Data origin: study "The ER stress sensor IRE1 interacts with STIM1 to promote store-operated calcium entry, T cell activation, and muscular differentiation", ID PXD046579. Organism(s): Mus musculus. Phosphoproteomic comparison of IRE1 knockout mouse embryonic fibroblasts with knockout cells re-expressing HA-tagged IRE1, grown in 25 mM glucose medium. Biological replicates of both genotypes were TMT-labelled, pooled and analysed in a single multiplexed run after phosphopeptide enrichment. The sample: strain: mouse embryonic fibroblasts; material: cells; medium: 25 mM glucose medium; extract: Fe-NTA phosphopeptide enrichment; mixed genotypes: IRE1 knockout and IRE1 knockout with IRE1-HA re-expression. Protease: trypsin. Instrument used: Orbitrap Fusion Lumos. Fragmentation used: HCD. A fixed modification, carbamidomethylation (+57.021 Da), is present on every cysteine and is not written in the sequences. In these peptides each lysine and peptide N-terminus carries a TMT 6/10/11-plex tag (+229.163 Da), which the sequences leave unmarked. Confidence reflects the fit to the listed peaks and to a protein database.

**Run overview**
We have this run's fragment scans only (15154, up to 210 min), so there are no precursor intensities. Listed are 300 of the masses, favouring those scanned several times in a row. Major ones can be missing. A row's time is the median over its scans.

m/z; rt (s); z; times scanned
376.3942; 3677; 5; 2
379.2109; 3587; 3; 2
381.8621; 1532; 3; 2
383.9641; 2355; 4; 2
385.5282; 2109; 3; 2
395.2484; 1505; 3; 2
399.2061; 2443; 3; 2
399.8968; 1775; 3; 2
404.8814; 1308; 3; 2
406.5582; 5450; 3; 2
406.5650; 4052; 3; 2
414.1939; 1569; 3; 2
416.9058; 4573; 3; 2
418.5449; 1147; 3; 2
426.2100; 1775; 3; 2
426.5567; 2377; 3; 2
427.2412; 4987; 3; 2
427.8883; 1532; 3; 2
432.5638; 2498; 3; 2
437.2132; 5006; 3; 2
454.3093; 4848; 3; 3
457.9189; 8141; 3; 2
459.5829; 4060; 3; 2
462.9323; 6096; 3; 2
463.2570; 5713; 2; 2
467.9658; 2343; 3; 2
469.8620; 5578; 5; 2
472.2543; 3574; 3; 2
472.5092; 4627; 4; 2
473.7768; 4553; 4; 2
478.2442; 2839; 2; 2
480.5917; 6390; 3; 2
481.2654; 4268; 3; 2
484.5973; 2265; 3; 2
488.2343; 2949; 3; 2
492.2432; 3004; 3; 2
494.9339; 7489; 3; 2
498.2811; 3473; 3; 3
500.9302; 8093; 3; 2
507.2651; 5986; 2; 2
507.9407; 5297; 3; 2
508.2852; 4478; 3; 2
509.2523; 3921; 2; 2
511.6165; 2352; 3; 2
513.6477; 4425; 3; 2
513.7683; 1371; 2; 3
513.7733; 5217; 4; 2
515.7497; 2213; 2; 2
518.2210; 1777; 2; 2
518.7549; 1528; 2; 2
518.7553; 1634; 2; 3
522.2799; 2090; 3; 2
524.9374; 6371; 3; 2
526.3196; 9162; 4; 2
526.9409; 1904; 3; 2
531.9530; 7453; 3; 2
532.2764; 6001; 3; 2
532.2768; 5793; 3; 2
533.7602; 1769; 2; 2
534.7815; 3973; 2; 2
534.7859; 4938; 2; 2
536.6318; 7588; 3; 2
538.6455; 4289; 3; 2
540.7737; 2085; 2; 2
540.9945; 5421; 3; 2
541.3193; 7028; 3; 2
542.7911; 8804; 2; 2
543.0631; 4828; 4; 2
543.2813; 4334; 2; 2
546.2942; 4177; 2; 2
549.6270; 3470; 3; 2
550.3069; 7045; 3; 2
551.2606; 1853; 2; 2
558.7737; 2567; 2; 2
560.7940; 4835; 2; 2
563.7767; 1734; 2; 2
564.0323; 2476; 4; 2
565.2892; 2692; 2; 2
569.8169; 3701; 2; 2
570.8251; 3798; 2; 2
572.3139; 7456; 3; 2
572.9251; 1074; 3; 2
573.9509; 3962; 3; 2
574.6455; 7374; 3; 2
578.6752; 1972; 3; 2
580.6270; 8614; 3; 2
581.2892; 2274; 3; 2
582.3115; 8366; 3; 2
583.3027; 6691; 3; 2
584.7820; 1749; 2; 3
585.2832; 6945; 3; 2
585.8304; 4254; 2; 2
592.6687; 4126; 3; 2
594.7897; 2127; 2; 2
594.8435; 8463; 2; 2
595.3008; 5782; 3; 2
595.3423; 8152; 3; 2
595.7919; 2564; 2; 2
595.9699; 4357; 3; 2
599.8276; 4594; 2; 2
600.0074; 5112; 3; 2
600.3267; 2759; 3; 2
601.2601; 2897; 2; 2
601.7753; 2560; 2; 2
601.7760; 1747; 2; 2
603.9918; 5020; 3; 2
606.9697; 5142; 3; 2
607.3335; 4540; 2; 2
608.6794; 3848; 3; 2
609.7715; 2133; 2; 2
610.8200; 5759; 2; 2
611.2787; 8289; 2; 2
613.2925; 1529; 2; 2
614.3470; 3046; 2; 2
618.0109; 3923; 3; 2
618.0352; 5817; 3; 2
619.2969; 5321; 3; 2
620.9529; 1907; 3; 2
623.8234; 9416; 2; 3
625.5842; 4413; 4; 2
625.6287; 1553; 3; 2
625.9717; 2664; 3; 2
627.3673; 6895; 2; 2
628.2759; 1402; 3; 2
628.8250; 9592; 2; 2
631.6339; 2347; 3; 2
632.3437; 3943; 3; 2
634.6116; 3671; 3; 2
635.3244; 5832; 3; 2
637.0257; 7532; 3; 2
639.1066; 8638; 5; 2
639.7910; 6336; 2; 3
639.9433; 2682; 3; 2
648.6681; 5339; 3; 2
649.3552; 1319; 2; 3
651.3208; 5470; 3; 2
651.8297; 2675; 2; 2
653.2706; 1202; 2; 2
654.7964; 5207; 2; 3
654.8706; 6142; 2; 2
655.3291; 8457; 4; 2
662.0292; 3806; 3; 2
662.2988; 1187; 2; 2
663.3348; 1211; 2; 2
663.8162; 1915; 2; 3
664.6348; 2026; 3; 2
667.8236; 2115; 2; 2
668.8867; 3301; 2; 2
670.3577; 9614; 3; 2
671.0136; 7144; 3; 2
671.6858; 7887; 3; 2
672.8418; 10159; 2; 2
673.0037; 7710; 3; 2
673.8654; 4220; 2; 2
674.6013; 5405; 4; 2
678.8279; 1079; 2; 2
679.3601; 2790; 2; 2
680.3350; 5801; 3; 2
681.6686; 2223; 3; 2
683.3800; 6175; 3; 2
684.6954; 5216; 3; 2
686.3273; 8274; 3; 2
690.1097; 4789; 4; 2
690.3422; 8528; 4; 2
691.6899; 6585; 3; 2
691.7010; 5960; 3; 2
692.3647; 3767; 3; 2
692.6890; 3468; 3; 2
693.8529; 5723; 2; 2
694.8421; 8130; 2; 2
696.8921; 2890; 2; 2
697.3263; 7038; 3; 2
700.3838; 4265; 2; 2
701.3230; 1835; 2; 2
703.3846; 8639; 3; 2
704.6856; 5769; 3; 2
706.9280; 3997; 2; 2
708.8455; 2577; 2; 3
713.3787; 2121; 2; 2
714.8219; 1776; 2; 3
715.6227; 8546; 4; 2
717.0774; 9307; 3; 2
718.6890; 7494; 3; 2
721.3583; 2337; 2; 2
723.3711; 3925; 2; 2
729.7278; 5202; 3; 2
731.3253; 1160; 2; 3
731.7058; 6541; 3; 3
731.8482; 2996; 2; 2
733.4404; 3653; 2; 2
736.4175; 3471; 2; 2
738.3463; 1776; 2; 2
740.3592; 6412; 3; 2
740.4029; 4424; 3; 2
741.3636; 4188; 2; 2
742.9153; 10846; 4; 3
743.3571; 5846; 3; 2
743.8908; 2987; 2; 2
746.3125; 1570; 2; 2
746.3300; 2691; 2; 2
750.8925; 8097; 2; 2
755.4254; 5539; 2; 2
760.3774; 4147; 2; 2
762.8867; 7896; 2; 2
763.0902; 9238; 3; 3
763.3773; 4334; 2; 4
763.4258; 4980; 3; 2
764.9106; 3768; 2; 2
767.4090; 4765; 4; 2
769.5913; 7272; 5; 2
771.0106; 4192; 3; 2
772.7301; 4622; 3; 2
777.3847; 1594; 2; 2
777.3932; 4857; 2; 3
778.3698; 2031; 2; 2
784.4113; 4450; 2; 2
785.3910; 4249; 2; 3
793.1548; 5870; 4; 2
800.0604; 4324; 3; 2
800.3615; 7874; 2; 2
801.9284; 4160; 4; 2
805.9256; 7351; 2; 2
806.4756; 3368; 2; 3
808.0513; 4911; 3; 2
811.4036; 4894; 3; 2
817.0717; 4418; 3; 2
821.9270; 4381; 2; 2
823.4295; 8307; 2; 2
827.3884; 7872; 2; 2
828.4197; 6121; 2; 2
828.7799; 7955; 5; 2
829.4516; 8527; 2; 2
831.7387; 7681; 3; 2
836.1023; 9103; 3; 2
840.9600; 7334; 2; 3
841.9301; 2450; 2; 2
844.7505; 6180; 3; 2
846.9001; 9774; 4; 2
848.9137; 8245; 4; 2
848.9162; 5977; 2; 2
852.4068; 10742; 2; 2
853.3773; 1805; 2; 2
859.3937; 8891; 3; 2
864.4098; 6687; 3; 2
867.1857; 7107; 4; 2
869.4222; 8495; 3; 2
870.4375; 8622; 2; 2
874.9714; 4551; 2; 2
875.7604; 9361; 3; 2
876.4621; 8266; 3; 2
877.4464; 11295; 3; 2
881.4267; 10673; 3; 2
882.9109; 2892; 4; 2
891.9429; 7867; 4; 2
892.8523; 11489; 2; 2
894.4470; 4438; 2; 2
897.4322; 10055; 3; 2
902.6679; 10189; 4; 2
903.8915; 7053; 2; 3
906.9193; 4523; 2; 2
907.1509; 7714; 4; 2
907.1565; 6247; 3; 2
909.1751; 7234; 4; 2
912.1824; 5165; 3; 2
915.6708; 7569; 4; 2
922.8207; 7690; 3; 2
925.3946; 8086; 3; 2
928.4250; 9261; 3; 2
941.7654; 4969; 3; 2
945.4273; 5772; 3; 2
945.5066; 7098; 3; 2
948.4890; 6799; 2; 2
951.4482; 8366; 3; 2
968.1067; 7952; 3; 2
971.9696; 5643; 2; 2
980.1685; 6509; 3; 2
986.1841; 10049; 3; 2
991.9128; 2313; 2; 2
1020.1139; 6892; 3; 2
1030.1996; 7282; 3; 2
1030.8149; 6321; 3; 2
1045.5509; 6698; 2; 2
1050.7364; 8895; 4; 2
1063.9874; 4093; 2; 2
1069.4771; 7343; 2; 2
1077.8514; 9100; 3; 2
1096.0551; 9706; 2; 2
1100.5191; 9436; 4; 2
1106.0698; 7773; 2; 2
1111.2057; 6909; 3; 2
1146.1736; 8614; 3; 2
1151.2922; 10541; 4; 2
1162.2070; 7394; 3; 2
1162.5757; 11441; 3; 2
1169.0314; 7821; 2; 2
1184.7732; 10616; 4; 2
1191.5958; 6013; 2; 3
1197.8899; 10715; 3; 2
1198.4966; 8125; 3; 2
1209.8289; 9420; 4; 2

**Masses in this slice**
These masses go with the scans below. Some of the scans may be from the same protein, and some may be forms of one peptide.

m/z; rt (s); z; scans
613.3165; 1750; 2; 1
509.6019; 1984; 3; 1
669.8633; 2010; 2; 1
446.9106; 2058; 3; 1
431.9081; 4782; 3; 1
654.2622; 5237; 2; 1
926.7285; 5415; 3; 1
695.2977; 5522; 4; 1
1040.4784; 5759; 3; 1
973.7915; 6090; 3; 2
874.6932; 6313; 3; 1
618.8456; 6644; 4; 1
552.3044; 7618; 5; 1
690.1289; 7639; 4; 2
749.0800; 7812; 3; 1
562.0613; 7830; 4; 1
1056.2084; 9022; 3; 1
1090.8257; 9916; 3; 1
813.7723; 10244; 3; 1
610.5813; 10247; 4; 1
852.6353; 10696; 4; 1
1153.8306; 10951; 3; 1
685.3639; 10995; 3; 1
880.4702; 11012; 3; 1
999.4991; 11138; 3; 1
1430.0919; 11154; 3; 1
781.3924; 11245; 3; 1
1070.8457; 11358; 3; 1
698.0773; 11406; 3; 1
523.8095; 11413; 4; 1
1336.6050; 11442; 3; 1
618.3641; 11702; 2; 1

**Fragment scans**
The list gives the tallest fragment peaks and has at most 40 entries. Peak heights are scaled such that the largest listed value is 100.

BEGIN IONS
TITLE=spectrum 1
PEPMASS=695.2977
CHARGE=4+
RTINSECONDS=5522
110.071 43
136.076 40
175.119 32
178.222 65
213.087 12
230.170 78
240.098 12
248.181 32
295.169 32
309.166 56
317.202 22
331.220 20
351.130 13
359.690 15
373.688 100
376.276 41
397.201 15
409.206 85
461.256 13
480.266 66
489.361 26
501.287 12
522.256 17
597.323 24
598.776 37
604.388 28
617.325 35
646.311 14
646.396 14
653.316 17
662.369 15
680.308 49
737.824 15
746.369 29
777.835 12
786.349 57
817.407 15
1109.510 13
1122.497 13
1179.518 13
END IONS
Putative IDs:
1. SYHEAYEPDYGGGYS(ph)PSYDRR (prob. 0.95)
From: Tight junction protein 2 (Tjp2, Q9Z0U1)
Ions assigned:
imm. H: 110.071
imm. Y: 136.076
y1: 175.119
internal PD: 213.087
tag ion: 230.170
b3++: 309.166
b1: 317.202
y2: 331.220
b4++: 373.688
y6++: 397.201
b5++: 409.206
b2: 480.266
y11-H3PO4++: 598.776
b3: 617.325
y12-H3PO4++: 680.308
y13-H3PO4++: 737.824
b4: 746.369
y14-H3PO4++: 786.349
b5: 817.407
b7: 1109.510

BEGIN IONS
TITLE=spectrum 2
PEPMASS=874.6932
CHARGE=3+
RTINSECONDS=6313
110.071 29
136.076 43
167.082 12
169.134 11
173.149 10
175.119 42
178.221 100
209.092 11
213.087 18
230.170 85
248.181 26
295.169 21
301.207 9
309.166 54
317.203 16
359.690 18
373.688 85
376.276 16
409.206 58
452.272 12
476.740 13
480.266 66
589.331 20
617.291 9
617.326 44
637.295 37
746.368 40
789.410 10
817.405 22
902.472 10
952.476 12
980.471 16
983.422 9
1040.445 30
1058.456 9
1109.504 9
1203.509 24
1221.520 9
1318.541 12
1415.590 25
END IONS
Against scan 1, this peptide measures about 156.10 Da lighter. The peaks in common include scan 1's b3, b3++, b4, b4++, b5, b5++, b7 and y1.
Putative IDs:
1. SYHEAYEPDYGGGYS(ph)PSYDR (prob. 0.99)
From: Tight junction protein 2 (Tjp2, Q9Z0U1)
Ions assigned:
imm. H: 110.071
imm. Y: 136.076
y1: 175.119
internal PD: 213.087
tag ion: 230.170
b3++: 309.166
b1: 317.203
b4++: 373.688
b5++: 409.206
a2: 452.272
b2: 480.266
a3: 589.331
b3: 617.326
y5: 637.295
b4: 746.368
a5: 789.410
b5: 817.405
a6: 952.476
b6: 980.471
y9-H3PO4: 983.422
y10-H3PO4: 1040.445
b7: 1109.504
y11-H3PO4: 1203.509
y12-H3PO4: 1318.541
y13-H3PO4: 1415.590

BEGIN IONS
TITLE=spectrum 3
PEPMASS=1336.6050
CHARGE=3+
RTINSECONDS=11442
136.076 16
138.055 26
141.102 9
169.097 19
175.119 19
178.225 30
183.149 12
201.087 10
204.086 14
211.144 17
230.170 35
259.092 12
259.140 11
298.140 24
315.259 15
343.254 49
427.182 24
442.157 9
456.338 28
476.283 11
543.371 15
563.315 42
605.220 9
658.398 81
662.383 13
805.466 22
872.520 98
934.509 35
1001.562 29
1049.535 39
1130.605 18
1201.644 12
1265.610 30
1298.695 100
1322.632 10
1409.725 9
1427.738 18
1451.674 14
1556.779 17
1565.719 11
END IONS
Putative IDs:
1. LISDFEDTDGEGGAYT(ph)DNELEEPAEEPLVSSITR (prob. 0.75)
2. LISDFEDTDGEGGAY(ph)TDNELEEPAEEPLVSSITR (prob. 0.20)
The doubt is over which residue is modified.
From: Tight junction protein 2 (Tjp2, Q9Z0U1)
Ions assigned (top candidate):
imm. Y: 136.076
internal PA-CO: 141.102
internal PA: 169.097
y1: 175.119
internal PL-CO: 183.149
internal AE: 201.087
internal PL: 211.144
tag ion: 230.170
internal EE: 259.092
y2-NH3: 259.140
internal EPA: 298.140
a1: 315.259
b1: 343.254
internal EEPA: 427.182
b2: 456.338
y4: 476.283
b3: 543.371
y5: 563.315
b4: 658.398
y6: 662.383
b5: 805.466
y8: 872.520
b6: 934.509
y9: 1001.562
b7: 1049.535
y10: 1130.605
y11: 1201.644
b9: 1265.610
y12: 1298.695
b10: 1322.632
y13-H2O: 1409.725
y13: 1427.738
b11: 1451.674
y14: 1556.779
b13: 1565.719

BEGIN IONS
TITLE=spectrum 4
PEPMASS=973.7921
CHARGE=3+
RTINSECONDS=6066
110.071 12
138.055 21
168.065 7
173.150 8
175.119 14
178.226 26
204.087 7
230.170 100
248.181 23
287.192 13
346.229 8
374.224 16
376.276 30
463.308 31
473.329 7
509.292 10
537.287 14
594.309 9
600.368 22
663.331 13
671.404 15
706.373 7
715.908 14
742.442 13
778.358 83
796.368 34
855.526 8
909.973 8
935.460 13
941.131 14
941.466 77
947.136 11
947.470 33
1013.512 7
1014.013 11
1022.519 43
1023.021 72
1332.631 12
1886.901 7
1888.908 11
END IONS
Putative IDs:
1. GSYGS(ph)DPEEEEYRQQLAAHSK (prob. 0.99)
From: Tight junction protein 2 (Tjp2, Q9Z0U1)
Ions assigned:
imm. H: 110.071
tag ion: 230.170
b1: 287.192
a2: 346.229
b2: 374.224
y1: 376.276
y2: 463.308
a3: 509.292
b3: 537.287
b4: 594.309
y3: 600.368
b5-H3PO4: 663.331
y4: 671.404
y10++: 715.908
y5: 742.442
b6-H3PO4: 778.358
y6: 855.526
prec-H3PO4+++: 941.131
y15-H2O++: 1013.512
y15-NH3++: 1014.013
y15++: 1022.519
y15++ isotope: 1023.021

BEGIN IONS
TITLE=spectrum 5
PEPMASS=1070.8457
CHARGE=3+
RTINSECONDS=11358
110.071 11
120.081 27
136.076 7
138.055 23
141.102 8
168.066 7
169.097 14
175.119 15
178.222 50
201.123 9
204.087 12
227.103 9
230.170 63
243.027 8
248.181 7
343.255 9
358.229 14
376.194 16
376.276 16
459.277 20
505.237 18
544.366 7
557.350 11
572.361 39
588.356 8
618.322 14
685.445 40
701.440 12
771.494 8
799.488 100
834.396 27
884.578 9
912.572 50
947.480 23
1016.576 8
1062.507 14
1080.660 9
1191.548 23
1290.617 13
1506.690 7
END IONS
Putative IDs:
1. QTLINIPALNDS(ph)DSEVEDISEIESNR (prob. 0.90)
2. QTLINIPALNDSDS(ph)EVEDISEIESNR (prob. 0.05)
The doubt is over which residue is modified.
From: Tight junction protein 2 (Tjp2, Q9Z0U1)
Ions assigned (top candidate):
internal PA-CO: 141.102
internal PA: 169.097
y1: 175.119
internal IS: 201.123
tag ion: 230.170
b1: 358.229
y3: 376.194
b2: 459.277
y4: 505.237
a3: 544.366
b3: 572.361
y5: 618.322
b4: 685.445
a5: 771.494
b5: 799.488
y7: 834.396
a6: 884.578
b6: 912.572
y8: 947.480
y9: 1062.507
b8: 1080.660
y10: 1191.548
y11: 1290.617
y13: 1506.690

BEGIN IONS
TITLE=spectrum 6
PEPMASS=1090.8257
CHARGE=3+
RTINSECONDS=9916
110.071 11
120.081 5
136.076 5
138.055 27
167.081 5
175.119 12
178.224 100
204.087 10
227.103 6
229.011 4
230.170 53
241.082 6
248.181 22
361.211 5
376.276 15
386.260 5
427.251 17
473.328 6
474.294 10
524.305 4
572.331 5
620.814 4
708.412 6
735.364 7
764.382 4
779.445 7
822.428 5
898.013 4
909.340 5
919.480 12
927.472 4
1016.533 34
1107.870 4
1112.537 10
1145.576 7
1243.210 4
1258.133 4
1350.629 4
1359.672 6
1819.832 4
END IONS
Putative IDs:
1. AGS(ph)PLCNSNLQDSEEDVEPPSYHLFR (prob. 0.90)
From: Rho GTPase-activating protein 35 (Arhgap35, Q91YM2)
Ions assigned:
imm. H: 110.071
imm. F: 120.081
imm. Y: 136.076
y1: 175.119
tag ion: 230.170
b3-H3PO4: 427.251
b4-H3PO4: 524.305
y4: 572.331
b5: 735.364
y6: 822.428
y7: 919.480
y8: 1016.533
b9-H3PO4: 1112.537
y9: 1145.576
y11: 1359.672

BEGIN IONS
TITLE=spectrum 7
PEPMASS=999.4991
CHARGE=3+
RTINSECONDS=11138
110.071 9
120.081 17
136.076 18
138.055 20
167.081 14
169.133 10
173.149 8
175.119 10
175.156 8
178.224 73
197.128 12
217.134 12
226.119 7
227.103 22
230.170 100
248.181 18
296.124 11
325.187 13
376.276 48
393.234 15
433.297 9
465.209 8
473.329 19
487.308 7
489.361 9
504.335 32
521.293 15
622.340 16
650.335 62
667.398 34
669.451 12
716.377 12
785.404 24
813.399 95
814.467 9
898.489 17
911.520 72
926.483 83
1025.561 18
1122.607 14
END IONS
Putative IDs:
1. YQEYIPVQSGAS(ph)PELNPFYQK (prob. 0.80)
2. YQEYIPVQS(ph)GASPELNPFYQK (prob. 0.20)
The doubt is over which residue is modified.
From: ATP-dependent RNA helicase DHX29 (Dhx29, Q6PGC1)
Ions assigned (top candidate):
imm. F: 120.081
imm. Y: 136.076
internal PV-CO: 169.133
internal PV: 197.128
internal PE: 227.103
tag ion: 230.170
internal PVQ: 325.187
y1: 376.276
b1: 393.234
y2-NH3: 487.308
y2: 504.335
b2: 521.293
a3: 622.340
b3: 650.335
y3: 667.398
a4: 785.404
b4: 813.399
y4: 814.467
a5: 898.489
y5: 911.520
b5: 926.483
y6: 1025.561
b7: 1122.607

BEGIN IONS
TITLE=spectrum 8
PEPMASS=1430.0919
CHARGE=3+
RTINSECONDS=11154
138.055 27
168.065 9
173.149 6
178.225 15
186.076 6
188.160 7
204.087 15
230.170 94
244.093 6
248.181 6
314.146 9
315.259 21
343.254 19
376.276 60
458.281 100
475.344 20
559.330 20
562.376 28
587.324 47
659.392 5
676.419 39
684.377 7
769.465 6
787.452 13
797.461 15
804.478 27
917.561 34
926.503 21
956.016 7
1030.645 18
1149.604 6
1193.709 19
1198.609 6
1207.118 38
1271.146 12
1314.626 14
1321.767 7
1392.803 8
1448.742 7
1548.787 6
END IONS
Putative IDs:
1. IDEPLEGSEDRIITITGTQDQIQNAQYLLQNSVK (prob. 0.99)
From: Heterogeneous nuclear ribonucleoprotein K (Hnrnpk, P61979)
Ions assigned:
tag ion: 230.170
internal QD: 244.093
internal QNA: 314.146
a1: 315.259
b1: 343.254
y1: 376.276
b2: 458.281
y2: 475.344
a3: 559.330
y3: 562.376
b3: 587.324
y4-NH3: 659.392
y4: 676.419
b4: 684.377
a5: 769.465
y5-NH3: 787.452
b5: 797.461
y5: 804.478
y6: 917.561
b6: 926.503
b15++: 956.016
y7: 1030.645
b19++: 1149.604
y8: 1193.709
b20-NH3++: 1198.609
b20++: 1207.118
b21++: 1271.146
b10: 1314.626
y9: 1321.767
y10: 1392.803
b24++: 1448.742

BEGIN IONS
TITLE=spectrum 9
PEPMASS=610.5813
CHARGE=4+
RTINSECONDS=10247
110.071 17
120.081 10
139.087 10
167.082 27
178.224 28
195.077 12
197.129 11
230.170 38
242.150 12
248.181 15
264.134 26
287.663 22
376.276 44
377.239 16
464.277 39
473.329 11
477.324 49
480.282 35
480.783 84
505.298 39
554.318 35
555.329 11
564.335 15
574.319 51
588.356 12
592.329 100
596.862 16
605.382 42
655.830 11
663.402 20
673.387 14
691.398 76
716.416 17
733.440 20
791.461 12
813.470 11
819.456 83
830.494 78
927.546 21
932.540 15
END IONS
Putative IDs:
1. FQSVQIQATLS(ph)PPQQTK (prob. 0.60)
2. FQSVQIQAT(ph)LSPPQQTK (prob. 0.40)
The doubt is over which residue is modified.
From: ATP-dependent RNA helicase DHX29 (Dhx29, Q6PGC1)
Ions assigned (top candidate):
imm. F: 120.081
tag ion: 230.170
internal QI: 242.150
y1: 376.276
b1: 377.239
y6++: 464.277
y2: 477.324
b2: 505.298
y8-H3PO4++: 555.329
a3: 564.335
b3-H2O: 574.319
y3-NH3: 588.356
b3: 592.329
y3: 605.382
a4: 663.402
b4-H2O: 673.387
b4: 691.398
y4-NH3: 716.416
y4: 733.440
a5: 791.461
y5-NH3: 813.470
b5: 819.456
y5: 830.494
y6: 927.546
b6: 932.540

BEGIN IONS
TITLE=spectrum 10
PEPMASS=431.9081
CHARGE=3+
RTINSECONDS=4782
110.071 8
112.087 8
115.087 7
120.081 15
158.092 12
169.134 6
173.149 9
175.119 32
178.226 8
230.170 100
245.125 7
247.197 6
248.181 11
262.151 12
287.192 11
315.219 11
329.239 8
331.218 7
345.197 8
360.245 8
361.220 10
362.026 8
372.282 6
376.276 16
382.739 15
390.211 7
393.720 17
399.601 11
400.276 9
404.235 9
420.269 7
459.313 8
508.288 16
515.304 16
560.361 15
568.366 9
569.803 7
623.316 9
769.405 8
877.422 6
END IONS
Putative IDs:
1. GLDRDFVSR (prob. 0.99)
From: Tight junction protein 2 (Tjp2, Q9Z0U1)
Ions assigned:
imm. R-NH3: 112.087
imm. F: 120.081
y1-NH3: 158.092
y1: 175.119
tag ion: 230.170
y2-NH3: 245.125
y2: 262.151
b1: 287.192
y3: 361.220
a2: 372.282
y6++: 390.211
b5++: 393.720
b2: 400.276
y4: 508.288
b3: 515.304
y5: 623.316
b5-NH3: 769.405
y7-NH3: 877.422

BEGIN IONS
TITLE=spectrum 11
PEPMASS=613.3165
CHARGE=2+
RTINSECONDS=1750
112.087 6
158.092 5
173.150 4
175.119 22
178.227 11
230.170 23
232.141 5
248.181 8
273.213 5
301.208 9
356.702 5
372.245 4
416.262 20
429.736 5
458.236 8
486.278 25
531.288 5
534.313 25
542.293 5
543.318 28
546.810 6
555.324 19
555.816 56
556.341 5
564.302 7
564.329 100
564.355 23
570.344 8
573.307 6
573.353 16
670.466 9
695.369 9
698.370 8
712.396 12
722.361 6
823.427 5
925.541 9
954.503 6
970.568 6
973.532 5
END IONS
Putative IDs:
1. AAS(ph)RDQLR (prob. 0.99)
From: Tight junction protein 2 (Tjp2, Q9Z0U1)
Ions assigned:
imm. R-NH3: 112.087
y1-NH3: 158.092
y1: 175.119
tag ion: 230.170
a1: 273.213
b1: 301.208
b5-H3PO4++: 356.702
b2: 372.245
y3: 416.262
y4: 531.288
prec-H3PO4++: 564.329
b5-H3PO4: 712.396

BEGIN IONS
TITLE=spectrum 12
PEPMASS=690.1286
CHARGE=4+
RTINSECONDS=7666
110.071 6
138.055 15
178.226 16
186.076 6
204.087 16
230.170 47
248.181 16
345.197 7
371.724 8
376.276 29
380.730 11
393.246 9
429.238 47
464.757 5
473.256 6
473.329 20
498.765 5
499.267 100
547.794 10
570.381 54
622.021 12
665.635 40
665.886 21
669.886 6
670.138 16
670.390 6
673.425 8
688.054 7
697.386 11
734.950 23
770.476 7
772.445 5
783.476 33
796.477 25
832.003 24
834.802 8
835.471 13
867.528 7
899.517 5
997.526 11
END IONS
Putative IDs:
1. DQLRDAS(ph)PPPAFKPEPPK (prob. 0.99)
From: Tight junction protein 2 (Tjp2, Q9Z0U1)
Ions assigned:
tag ion: 230.170
b1: 345.197
b4++: 371.724
y1: 376.276
b5++: 429.238
b6++: 464.757
b2: 473.256
y2: 473.329
b7-H3PO4++: 499.267
b8-H3PO4++: 547.794
y3: 570.381
prec-H3PO4++++: 665.635
prec-H3PO4++++ isotope: 665.886
internal PAFK: 673.425
y9++: 734.950
internal PPAFK: 770.476
y10++: 783.476
y5: 796.477
y11++: 832.003
internal PPPAFK: 867.528
internal PAFKPE: 899.517
b7-H3PO4: 997.526

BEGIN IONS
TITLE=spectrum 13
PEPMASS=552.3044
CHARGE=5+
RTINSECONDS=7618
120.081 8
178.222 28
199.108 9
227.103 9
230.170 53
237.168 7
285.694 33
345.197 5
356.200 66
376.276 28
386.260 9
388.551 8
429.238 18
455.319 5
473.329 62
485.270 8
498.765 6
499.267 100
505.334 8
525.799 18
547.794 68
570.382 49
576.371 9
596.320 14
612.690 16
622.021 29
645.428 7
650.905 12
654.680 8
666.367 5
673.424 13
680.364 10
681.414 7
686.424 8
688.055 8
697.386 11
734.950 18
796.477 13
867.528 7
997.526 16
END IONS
Same neutral mass as scan 12, at another charge. The peaks in common include scan 12's b1, b5++, y1, y2, y3, y5 and y9++.
Putative IDs:
1. DQLRDAS(ph)PPPAFKPEPPK (prob. 0.99)
From: Tight junction protein 2 (Tjp2, Q9Z0U1)
Ions assigned:
imm. F: 120.081
internal PE-CO: 199.108
internal PE: 227.103
tag ion: 230.170
y2++: 237.168
y3++: 285.694
b1: 345.197
y1: 376.276
b5++: 429.238
y2-H2O: 455.319
y2: 473.329
b7-H3PO4++: 499.267
internal FK: 505.334
b8-H3PO4++: 547.794
y3: 570.382
internal AFK: 576.371
b9-H3PO4++: 596.320
y7++: 650.905
b13+++: 654.680
internal PAFK: 673.424
b11-H3PO4++: 680.364
y4-H2O: 681.414
y8++: 686.424
y9++: 734.950
y5: 796.477
internal PPPAFK: 867.528
b7-H3PO4: 997.526

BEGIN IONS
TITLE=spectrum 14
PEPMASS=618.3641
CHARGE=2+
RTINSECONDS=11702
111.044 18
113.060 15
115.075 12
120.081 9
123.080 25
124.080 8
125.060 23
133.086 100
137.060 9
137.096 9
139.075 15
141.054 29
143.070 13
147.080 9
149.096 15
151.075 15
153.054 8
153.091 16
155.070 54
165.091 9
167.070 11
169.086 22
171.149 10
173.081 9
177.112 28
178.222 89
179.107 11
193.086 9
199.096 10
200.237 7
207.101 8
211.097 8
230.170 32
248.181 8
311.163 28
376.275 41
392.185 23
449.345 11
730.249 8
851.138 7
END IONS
Putative IDs: none found

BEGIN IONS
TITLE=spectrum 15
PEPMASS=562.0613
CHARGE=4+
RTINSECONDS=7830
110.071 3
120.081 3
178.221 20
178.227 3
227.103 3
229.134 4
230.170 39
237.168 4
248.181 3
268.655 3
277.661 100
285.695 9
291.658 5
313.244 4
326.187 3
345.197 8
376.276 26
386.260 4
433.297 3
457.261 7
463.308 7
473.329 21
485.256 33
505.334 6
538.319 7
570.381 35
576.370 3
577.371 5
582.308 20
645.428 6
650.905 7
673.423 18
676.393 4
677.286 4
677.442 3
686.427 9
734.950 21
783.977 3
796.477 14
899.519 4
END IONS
Against scan 12, the neutral mass is about 512.27 Da lighter. Shared peaks include scan 12's b1, y1, y2, y3, y5 and y9++.
Putative IDs:
1. DAS(ph)PPPAFKPEPPK (prob. 0.99)
From: Tight junction protein 2 (Tjp2, Q9Z0U1)
Ions assigned:
imm. F: 120.081
internal PE: 227.103
tag ion: 230.170
y2++: 237.168
y3++: 285.695
b1: 345.197
y1: 376.276
y2: 473.329
b3-H3PO4: 485.256
internal FK: 505.334
y3: 570.381
internal AFK: 576.370
y6++: 577.371
b4-H3PO4: 582.308
y7++: 650.905
internal PAFK: 673.423
b9-H3PO4++: 676.393
y8++: 686.427
y9++: 734.950
y5: 796.477
internal PAFKPE: 899.519

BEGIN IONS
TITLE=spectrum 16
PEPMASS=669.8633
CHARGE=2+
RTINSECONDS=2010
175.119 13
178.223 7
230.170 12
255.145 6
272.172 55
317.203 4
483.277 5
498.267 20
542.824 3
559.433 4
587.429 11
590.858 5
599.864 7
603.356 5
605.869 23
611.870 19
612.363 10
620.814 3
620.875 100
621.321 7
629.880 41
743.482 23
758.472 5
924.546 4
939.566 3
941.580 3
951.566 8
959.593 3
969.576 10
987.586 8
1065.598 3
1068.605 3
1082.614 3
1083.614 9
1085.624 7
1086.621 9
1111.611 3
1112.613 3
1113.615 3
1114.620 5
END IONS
Putative IDs:
1. KSS(ph)PEPR (prob. 0.90)
2. KS(ph)SPEPR (prob. 0.10)
The doubt is over which residue is modified.
From: Tight junction protein 2 (Tjp2, Q9Z0U1)
Ions assigned (top candidate):
y1: 175.119
tag ion: 230.170
y2-NH3: 255.145
y2: 272.172
y4: 498.267
a1: 559.433
b1: 587.429
prec-H3PO4++: 620.875
b3-H3PO4: 743.482
b5-H3PO4: 969.576

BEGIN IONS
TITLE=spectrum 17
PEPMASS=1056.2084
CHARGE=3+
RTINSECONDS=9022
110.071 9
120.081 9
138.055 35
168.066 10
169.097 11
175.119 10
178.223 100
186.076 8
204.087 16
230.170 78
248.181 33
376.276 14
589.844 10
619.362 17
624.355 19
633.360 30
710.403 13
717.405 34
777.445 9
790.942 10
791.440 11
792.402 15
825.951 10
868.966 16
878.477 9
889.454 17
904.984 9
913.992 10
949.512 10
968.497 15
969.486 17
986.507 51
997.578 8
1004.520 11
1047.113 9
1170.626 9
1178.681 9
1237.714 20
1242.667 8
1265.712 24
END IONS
Putative IDs:
1. TFPAAQCPEESKPPARIRCS(ph)LGR (prob. 0.25)
2. TFPAAQCPEES(ph)KPPARIRCSLGR (prob. 0.20)
3. T(ph)FPAAQCPEESKPPARIRCSLGR (prob. 0.10)
The doubt is over which residue is modified.
From: ADAM metallopeptidase with thrombospondin type 1 motif 6 (Adamts6, D3Z1A5), if the peptide is right
Ions assigned (top candidate):
imm. F: 120.081
y1: 175.119
tag ion: 230.170
b5: 717.405
y14++: 968.497

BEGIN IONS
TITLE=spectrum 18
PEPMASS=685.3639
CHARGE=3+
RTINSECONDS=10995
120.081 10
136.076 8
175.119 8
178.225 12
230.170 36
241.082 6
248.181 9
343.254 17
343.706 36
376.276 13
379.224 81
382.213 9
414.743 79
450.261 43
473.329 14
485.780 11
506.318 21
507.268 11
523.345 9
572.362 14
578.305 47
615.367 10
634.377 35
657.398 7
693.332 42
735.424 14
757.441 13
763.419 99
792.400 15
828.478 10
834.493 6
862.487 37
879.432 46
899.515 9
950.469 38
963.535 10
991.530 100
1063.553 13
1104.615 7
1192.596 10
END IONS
Putative IDs:
1. LYQEVEIASVDAFQGR (prob. 0.99)
From: Regulator of nonsense transcripts 1 (Upf1, Q9EPU0)
Ions assigned:
imm. F: 120.081
imm. Y: 136.076
y1: 175.119
tag ion: 230.170
b1: 343.254
b2: 506.318
y4: 507.268
y5: 578.305
b3: 634.377
y6: 693.332
a4: 735.424
b4: 763.419
y7: 792.400
a5: 834.493
b5: 862.487
y8: 879.432
y9: 950.469
a6: 963.535
b6: 991.530
y10: 1063.553
b7: 1104.615
y11: 1192.596

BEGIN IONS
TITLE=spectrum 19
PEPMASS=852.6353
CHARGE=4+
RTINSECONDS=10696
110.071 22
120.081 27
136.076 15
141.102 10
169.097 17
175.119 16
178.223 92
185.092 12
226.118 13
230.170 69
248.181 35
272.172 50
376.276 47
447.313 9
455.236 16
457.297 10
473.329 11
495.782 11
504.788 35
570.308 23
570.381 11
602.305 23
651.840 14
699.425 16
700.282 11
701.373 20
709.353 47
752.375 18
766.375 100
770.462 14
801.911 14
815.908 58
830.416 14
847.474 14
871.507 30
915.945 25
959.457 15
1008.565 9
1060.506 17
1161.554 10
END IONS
Putative IDs:
1. NIIEATHMYDNVAEACSTTEEVFNS(ph)PR (prob. 0.99)
From: Rho GTPase-activating protein 35 (Arhgap35, Q91YM2)
Ions assigned:
imm. H: 110.071
imm. F: 120.081
imm. Y: 136.076
y1: 175.119
tag ion: 230.170
y2: 272.172
y4-H3PO4: 455.236
b2: 457.297
b7-H2O++: 495.782
b7++: 504.788
b8++: 570.308
b3: 570.381
y5-H3PO4: 602.305
b9++: 651.840
b4: 699.425
y5: 700.282
y6-H3PO4: 701.373
b10++: 709.353
b11++: 766.375
b5: 770.462
b12++: 815.908
y7-H3PO4: 830.416
b6: 871.507
b14++: 915.945
y8-H3PO4: 959.457
b7: 1008.565
y9-H3PO4: 1060.506
y10-H3PO4: 1161.554

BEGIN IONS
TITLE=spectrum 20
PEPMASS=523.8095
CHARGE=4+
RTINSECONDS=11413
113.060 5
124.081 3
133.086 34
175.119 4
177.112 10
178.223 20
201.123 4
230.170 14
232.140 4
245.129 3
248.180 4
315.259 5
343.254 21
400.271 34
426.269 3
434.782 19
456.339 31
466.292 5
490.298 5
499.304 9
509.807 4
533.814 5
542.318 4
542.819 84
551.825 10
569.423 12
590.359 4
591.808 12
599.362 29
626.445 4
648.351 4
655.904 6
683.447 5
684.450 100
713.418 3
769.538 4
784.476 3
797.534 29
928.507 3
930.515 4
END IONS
Putative IDs:
1. IILDLISES(ph)PIKGR (prob. 0.99)
From: Heterogeneous nuclear ribonucleoprotein K (Hnrnpk, P61979)
Ions assigned:
y1: 175.119
internal IS: 201.123
tag ion: 230.170
y2: 232.140
a1: 315.259
b1: 343.254
y5++: 400.271
y6-H3PO4++: 434.782
b2: 456.339
y7-H3PO4++: 499.304
y8-H3PO4++: 542.819
b3: 569.423
y8++: 591.808
y9-H3PO4++: 599.362
y9++: 648.351
y10-H3PO4++: 655.904
b4: 684.450
y11-H3PO4++: 713.418
a5: 769.538
b5: 797.534

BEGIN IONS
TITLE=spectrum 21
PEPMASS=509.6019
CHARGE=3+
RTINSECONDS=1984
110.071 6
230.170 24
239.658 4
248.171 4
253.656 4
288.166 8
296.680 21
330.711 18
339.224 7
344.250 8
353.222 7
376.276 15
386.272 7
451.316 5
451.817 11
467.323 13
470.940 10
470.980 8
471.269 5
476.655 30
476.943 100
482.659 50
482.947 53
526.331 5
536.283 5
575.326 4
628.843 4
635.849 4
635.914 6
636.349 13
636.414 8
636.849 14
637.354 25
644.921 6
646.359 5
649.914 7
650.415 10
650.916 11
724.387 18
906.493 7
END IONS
Putative IDs:
1. RHS(ph)LSCTK (prob. 0.99)
From: Huntingtin (Htt, P42859)
Ions assigned:
imm. H: 110.071
tag ion: 230.170
b2-NH3++: 253.656
b3-H3PO4++: 296.680
b4-H3PO4++: 353.222
y1: 376.276
b1: 386.272
prec-H3PO4+++: 476.943
y3: 637.354
y4: 724.387
y6-H3PO4: 906.493

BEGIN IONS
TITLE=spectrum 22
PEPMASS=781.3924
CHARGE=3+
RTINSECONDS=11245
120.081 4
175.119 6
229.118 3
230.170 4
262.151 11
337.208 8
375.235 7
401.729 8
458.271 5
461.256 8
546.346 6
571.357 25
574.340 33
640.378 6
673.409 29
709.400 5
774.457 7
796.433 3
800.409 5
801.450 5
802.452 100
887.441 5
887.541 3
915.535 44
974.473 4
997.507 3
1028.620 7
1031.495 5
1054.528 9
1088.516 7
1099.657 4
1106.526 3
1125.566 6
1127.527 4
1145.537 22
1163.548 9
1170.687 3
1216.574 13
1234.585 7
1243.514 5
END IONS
Putative IDs:
1. SGSIVELLAGGGSSCS(ph)PVLSR (prob. 0.98)
From: Huntingtin (Htt, P42859)
Ions assigned:
y1: 175.119
internal VE: 229.118
tag ion: 230.170
y2: 262.151
y3: 375.235
b3: 461.256
a4: 546.346
y5: 571.357
b4: 574.340
y6-H3PO4: 640.378
b5: 673.409
a6: 774.457
y7-H3PO4: 800.409
b6: 802.452
y8-H3PO4: 887.441
a7: 887.541
b7: 915.535
y9-H3PO4: 974.473
b8: 1028.620
y10-H3PO4: 1031.495
y11-H3PO4: 1088.516
b9: 1099.657
y12-H3PO4: 1145.537
y13-H3PO4: 1216.574
y12: 1243.514

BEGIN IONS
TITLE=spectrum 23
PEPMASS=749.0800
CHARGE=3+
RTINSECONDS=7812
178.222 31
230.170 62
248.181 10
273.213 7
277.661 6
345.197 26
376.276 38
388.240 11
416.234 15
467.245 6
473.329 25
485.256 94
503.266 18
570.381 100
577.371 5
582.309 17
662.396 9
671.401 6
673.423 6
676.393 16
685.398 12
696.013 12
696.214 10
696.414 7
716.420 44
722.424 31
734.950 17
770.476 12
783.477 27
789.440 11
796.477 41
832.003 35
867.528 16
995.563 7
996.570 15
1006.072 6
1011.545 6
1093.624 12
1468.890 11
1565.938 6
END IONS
The same neutral mass as scan 15, at another charge and at about the same time. Recurring here: scan 15's b1, y1, y2, y3, y5, y6++ and y9++.
Putative IDs:
1. DAS(ph)PPPAFKPEPPK (prob. 0.99)
From: Tight junction protein 2 (Tjp2, Q9Z0U1)
Ions assigned:
tag ion: 230.170
b1: 345.197
y1: 376.276
a2: 388.240
b2: 416.234
y2: 473.329
b3-H3PO4: 485.256
y3: 570.381
y6++: 577.371
b4-H3PO4: 582.309
internal PAFK: 673.423
b9-H3PO4++: 676.393
prec-H3PO4+++: 716.420
y9++: 734.950
internal PPAFK: 770.476
y10++: 783.477
b11-H3PO4++: 789.440
y5: 796.477
y11++: 832.003
internal PPPAFK: 867.528
y9: 1468.890
y10: 1565.938

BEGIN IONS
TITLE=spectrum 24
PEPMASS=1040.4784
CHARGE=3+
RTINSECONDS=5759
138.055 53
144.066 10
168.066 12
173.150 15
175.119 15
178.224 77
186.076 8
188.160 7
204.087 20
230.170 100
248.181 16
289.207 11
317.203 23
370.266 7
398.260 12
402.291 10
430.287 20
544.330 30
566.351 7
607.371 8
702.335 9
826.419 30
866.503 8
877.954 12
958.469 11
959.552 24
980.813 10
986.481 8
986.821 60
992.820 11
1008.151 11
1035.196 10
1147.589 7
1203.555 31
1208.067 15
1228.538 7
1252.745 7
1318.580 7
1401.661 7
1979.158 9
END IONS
Putative IDs:
1. SLNPQKSGEEEDS(ph)GSAAQLGM(ox)CNR (prob. 0.25)
2. SLNPQKS(ph)GEEEDSGSAAQLGM(ox)CNR (prob. 0.20)
3. SLNPQKSGEEEDSGS(ph)AAQLGM(ox)CNR (prob. 0.15)
The doubt is over which residue is modified.
From: Huntingtin (Htt, P42859), if the peptide is right
Ions assigned (top candidate):
y1: 175.119
tag ion: 230.170
a1: 289.207
b1: 317.203
a2: 402.291
b2: 430.287
b3: 544.330
b7++: 607.371
y6-CH4SO: 702.335
b12-H2O++: 877.954
b8-H2O: 1252.745

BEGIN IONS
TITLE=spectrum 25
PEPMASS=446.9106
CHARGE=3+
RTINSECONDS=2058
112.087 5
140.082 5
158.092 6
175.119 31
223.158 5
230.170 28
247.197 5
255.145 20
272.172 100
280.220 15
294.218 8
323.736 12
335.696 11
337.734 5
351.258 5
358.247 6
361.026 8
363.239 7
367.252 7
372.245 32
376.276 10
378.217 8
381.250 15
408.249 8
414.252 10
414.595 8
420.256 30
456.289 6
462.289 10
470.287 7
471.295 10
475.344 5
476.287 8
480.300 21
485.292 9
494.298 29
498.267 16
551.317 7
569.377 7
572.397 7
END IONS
Same neutral mass as scan 16, in a different charge state. The peaks in common include scan 16's y1, y2 and y4.
Putative IDs:
1. KSS(ph)PEPR (prob. 0.95)
From: Tight junction protein 2 (Tjp2, Q9Z0U1)
Ions assigned:
imm. R-NH3: 112.087
y1-NH3: 158.092
y1: 175.119
tag ion: 230.170
y2-NH3: 255.145
y2: 272.172
b1++: 294.218
b2++: 337.734
b3-H3PO4++: 372.245
prec-H3PO4+++: 414.252
b5-H3PO4++: 485.292
y4: 498.267

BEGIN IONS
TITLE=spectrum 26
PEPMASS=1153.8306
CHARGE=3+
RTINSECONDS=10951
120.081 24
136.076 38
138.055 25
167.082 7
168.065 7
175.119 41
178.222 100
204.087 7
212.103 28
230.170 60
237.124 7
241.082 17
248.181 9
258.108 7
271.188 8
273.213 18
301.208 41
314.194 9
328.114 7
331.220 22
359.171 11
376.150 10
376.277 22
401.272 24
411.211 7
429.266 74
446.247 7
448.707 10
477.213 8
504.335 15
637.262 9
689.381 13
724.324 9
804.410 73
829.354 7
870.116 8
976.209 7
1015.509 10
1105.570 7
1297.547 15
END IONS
Putative IDs:
1. AQPYDPNFYDETYDYGGFTMM(ox)FDDRR (prob. 0.45)
2. AQPYDPNFYDETYDYGGFTM(ox)MFDDRR (prob. 0.45)
The doubt is over which residue is modified.
From: Heterogeneous nuclear ribonucleoprotein K (Hnrnpk, P61979)
Ions assigned (top candidate):
imm. F: 120.081
imm. Y: 136.076
y1: 175.119
internal PN: 212.103
tag ion: 230.170
a1: 273.213
b1: 301.208
y2-NH3: 314.194
y2: 331.220
internal PNF: 359.171
internal PYD: 376.150
a2: 401.272
b2: 429.266
y3: 446.247
internal PNFYD: 637.262
b4: 689.381
b5: 804.410
b7: 1015.509

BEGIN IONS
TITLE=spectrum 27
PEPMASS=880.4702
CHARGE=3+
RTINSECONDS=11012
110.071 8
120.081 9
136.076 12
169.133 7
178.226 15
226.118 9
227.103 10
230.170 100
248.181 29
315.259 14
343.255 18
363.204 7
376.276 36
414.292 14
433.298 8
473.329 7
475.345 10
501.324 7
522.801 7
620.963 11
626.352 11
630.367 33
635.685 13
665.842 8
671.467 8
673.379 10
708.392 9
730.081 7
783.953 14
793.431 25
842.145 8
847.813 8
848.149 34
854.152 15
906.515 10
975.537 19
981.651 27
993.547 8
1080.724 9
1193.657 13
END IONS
Putative IDs:
1. LASEYLS(ph)PEEMVTFKK (prob. 0.99)
From: U4/U6.U5 tri-snRNP-associated protein 1 (Sart1, Q9Z315)
Ions assigned:
imm. F: 120.081
imm. Y: 136.076
internal PE: 227.103
tag ion: 230.170
a1: 315.259
b1: 343.255
y1: 376.276
b2: 414.292
a3: 473.329
b3: 501.324
b4: 630.367
y9++: 783.953
b5: 793.431
prec-H3PO4+++: 847.813
b6: 906.515
b7-H3PO4: 975.537
y4: 981.651
y5: 1080.724

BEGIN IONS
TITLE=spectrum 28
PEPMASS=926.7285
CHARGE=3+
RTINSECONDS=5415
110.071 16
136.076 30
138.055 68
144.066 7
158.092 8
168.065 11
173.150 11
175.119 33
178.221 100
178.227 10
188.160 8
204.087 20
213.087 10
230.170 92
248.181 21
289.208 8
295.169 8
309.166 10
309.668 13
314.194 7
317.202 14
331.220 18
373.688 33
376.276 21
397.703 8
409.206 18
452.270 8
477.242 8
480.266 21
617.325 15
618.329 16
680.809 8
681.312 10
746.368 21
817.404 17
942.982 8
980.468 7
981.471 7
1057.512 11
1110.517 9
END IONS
Putative IDs:
1. SYHEAYEPDYGGGYS(ph)PSYDRR (prob. 0.45)
2. SYHEAYEPDYGGGYSPS(ph)YDRR (prob. 0.25)
3. SYHEAYEPDY(ph)GGGYSPSYDRR (prob. 0.10)
4. SYHEAYEPDYGGGY(ph)SPSYDRR (prob. 0.05)
The doubt is over which residue is modified.
From: Tight junction protein 2 (Tjp2, Q9Z0U1)
Ions assigned (top candidate):
imm. H: 110.071
imm. Y: 136.076
y1-NH3: 158.092
y1: 175.119
tag ion: 230.170
a1: 289.208
b3++: 309.166
y2-NH3: 314.194
b1: 317.202
y2: 331.220
b4++: 373.688
b5++: 409.206
a2: 452.270
b2: 480.266
b3: 617.325
b4: 746.368
b5: 817.404
b6: 980.468
b6 isotope: 981.471

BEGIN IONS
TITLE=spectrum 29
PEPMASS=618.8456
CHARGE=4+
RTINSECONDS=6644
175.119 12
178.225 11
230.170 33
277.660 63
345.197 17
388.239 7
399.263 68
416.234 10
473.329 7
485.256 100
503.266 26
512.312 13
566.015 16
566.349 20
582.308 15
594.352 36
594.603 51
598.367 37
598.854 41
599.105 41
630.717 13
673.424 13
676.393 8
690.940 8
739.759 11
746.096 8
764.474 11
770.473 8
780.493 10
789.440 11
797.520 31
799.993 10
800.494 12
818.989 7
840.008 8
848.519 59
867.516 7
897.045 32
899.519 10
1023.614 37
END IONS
Against scan 23, this peptide measures about 227.14 Da heavier. The peaks in common include scan 23's b1 and b2. Moved by the same mass, divided by the ion's charge: that scan's y3 to 797.520 (y5 here), y5 to 1023.614 (y7 here), y6++ to 690.940 (y8++ here), y9++ to 848.519 (y11++ here), y10++ to 897.045 (y12++ here).
Putative IDs:
1. DAS(ph)PPPAFKPEPPKAR (prob. 0.99)
From: Tight junction protein 2 (Tjp2, Q9Z0U1)
Ions assigned:
y1: 175.119
tag ion: 230.170
b1: 345.197
a2: 388.239
y5++: 399.263
b2: 416.234
b3-H3PO4: 485.256
y7++: 512.312
y11+++: 566.015
y11+++ isotope: 566.349
b4-H3PO4: 582.308
prec-H3PO4++++: 594.352
prec-H3PO4++++ isotope: 594.603
y12+++: 598.367
y13+++: 630.717
internal PAFK: 673.424
b9-H3PO4++: 676.393
y8++: 690.940
y9++: 764.474
internal PPAFK: 770.473
y5-NH3: 780.493
b11-H3PO4++: 789.440
y5: 797.520
y10++: 799.993
y10++ isotope: 800.494
y11-NH3++: 840.008
y11++: 848.519
y12++: 897.045
internal PAFKPE: 899.519
y7: 1023.614

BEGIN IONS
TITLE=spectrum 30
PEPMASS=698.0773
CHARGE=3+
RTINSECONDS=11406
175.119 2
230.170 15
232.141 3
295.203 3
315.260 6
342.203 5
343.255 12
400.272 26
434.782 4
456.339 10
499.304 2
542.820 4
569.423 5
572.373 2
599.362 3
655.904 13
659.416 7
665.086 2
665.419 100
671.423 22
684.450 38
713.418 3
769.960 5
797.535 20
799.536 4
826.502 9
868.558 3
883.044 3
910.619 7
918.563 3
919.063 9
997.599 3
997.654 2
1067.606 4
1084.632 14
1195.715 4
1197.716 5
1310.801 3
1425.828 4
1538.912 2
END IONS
Same neutral mass as scan 20, at another charge and at about the same time. Recurring here: scan 20's b1, b2, b3, b4, b5, y1, y2 and y5++.
Putative IDs:
1. IILDLISES(ph)PIKGR (prob. 0.99)
From: Heterogeneous nuclear ribonucleoprotein K (Hnrnpk, P61979)
Ions assigned:
y1: 175.119
tag ion: 230.170
y2: 232.141
y3++: 295.203
a1: 315.260
internal ILD: 342.203
b1: 343.255
y5++: 400.272
y6-H3PO4++: 434.782
b2: 456.339
y7-H3PO4++: 499.304
y8-H3PO4++: 542.820
b3: 569.423
y3-NH3: 572.373
y9-H3PO4++: 599.362
y10-H3PO4++: 655.904
prec-H3PO4+++: 665.419
b4: 684.450
y11-H3PO4++: 713.418
y12-H3PO4++: 769.960
b5: 797.535
y5: 799.536
y13-H3PO4++: 826.502
y6-H3PO4: 868.558
b6: 910.619
y7-H3PO4: 997.599
b7: 997.654
y8-H3PO4: 1084.632
b9-H3PO4: 1195.715
y9-H3PO4: 1197.716
y10-H3PO4: 1310.801
y11-H3PO4: 1425.828
y12-H3PO4: 1538.912

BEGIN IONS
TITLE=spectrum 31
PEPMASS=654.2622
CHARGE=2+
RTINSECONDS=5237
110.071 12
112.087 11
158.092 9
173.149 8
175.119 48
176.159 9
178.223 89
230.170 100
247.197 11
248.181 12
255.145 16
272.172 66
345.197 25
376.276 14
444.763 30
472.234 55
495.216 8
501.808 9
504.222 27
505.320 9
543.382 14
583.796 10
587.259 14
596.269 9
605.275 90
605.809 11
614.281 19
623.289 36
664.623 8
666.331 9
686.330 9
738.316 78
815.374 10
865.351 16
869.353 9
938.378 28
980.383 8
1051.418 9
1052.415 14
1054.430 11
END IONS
Putative IDs:
1. DYDDMS(ph)PR (prob. 0.99)
From: Heterogeneous nuclear ribonucleoprotein K (Hnrnpk, P61979)
Ions assigned:
imm. R-NH3: 112.087
y1-NH3: 158.092
y1: 175.119
tag ion: 230.170
y2-NH3: 255.145
y2: 272.172
b1: 345.197
y4-H3PO4: 472.234
y5-H3PO4: 587.259
prec-H3PO4++: 605.275
b3: 623.289
b4: 738.316
y7-H3PO4: 865.351
b5: 869.353
b6-H3PO4: 938.378

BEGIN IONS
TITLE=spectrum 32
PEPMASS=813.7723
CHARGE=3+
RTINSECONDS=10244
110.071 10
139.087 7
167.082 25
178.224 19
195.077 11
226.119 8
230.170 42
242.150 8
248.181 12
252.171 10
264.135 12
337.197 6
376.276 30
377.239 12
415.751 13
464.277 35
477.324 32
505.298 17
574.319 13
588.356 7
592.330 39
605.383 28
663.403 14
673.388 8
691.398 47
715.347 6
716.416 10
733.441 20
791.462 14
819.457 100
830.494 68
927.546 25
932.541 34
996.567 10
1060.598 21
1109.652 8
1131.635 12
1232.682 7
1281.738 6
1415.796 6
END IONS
Putative IDs:
1. FQSVQIQATLS(ph)PPQQTK (prob. 0.99)
From: ATP-dependent RNA helicase DHX29 (Dhx29, Q6PGC1)
Ions assigned:
internal PQ: 226.119
tag ion: 230.170
internal QI: 242.150
y1: 376.276
b1: 377.239
y5++: 415.751
y6++: 464.277
y2: 477.324
b2: 505.298
b3-H2O: 574.319
y3-NH3: 588.356
b3: 592.330
y3: 605.383
a4: 663.403
b4-H2O: 673.388
b4: 691.398
y4-NH3: 716.416
y4: 733.441
a5: 791.462
b5: 819.457
y5: 830.494
y6: 927.546
b6: 932.541
y7-H3PO4: 996.567
b7: 1060.598
y8-H3PO4: 1109.652
b8: 1131.635
b9: 1232.682
y10-H3PO4: 1281.738

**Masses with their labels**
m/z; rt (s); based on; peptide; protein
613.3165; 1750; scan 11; AAS(ph)RDQLR; Tjp2
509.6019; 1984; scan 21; RHS(ph)LSCTK; Htt
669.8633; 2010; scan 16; KSS(ph)PEPR (site uncertain); Tjp2
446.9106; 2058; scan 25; KSS(ph)PEPR; Tjp2
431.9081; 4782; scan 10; GLDRDFVSR; Tjp2
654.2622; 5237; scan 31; DYDDMS(ph)PR; Hnrnpk
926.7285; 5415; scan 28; SYHEAYEPDYGGGYS(ph)PSYDRR (site uncertain); Tjp2
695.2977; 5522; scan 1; SYHEAYEPDYGGGYS(ph)PSYDRR; Tjp2
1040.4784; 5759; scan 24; SLNPQKSGEEEDS(ph)GSAAQLGM(ox)CNR (only a guess); Htt, if the peptide is right
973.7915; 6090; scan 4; GSYGS(ph)DPEEEEYRQQLAAHSK; Tjp2
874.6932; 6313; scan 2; SYHEAYEPDYGGGYS(ph)PSYDR; Tjp2
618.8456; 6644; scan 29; DAS(ph)PPPAFKPEPPKAR; Tjp2
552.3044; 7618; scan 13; DQLRDAS(ph)PPPAFKPEPPK; Tjp2
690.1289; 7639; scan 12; DQLRDAS(ph)PPPAFKPEPPK; Tjp2
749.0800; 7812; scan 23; DAS(ph)PPPAFKPEPPK; Tjp2
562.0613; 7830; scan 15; DAS(ph)PPPAFKPEPPK; Tjp2
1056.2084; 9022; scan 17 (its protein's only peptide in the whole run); TFPAAQCPEESKPPARIRCS(ph)LGR (only a guess); Adamts6, if the peptide is right (rests on one peptide)
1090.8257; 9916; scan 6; AGS(ph)PLCNSNLQDSEEDVEPPSYHLFR; Arhgap35
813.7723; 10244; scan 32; FQSVQIQATLS(ph)PPQQTK; Dhx29
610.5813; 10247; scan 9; FQSVQIQATLS(ph)PPQQTK (site uncertain); Dhx29
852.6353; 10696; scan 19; NIIEATHMYDNVAEACSTTEEVFNS(ph)PR; Arhgap35
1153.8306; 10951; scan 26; AQPYDPNFYDETYDYGGFTMM(ox)FDDRR (site uncertain); Hnrnpk
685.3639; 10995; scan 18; LYQEVEIASVDAFQGR; Upf1
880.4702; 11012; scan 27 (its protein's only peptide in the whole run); LASEYLS(ph)PEEMVTFKK; Sart1 (rests on one peptide)
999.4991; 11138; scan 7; YQEYIPVQSGAS(ph)PELNPFYQK (site uncertain); Dhx29
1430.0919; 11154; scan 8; IDEPLEGSEDRIITITGTQDQIQNAQYLLQNSVK; Hnrnpk
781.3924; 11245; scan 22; SGSIVELLAGGGSSCS(ph)PVLSR; Htt
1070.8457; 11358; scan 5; QTLINIPALNDS(ph)DSEVEDISEIESNR (site uncertain); Tjp2
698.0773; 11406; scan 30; IILDLISES(ph)PIKGR; Hnrnpk
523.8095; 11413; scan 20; IILDLISES(ph)PIKGR; Hnrnpk
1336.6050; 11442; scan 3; LISDFEDTDGEGGAYT(ph)DNELEEPAEEPLVSSITR (site uncertain); Tjp2
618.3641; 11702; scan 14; no label; -

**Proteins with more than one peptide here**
- Scans 1, 2, 3, 4, 5, 10, 11, 12, 13, 15, 16, 23, 25, 28 and 29: 11 peptides of Tight junction protein 2 (Tjp2, Q9Z0U1). These scans cover residues 198-206, 225-245, 367-392, 900-933, 946-952, 958-981 and 1132-1152 of its 1167 residues.
- Scans 6 and 19: 2 peptides of Rho GTPase-activating protein 35 (Arhgap35, Q91YM2). These scans cover residues 946-998 of its 1499 residues.
- Scans 7, 9 and 32: 2 peptides of ATP-dependent RNA helicase DHX29 (Dhx29, Q6PGC1). These scans cover residues 188-204 and 807-827 of its 1365 residues.
- Scans 8, 20, 26, 30 and 31: 4 peptides of Heterogeneous nuclear ribonucleoprotein K (Hnrnpk, P61979). These scans cover residues 208-247, 279-286 and 423-456 of its 463 residues.
- Scans 21 and 22: 2 peptides of Huntingtin (Htt, P42859). These scans cover residues 396-416 and 1839-1846 of its 3119 residues. Scan 24 may belong here too.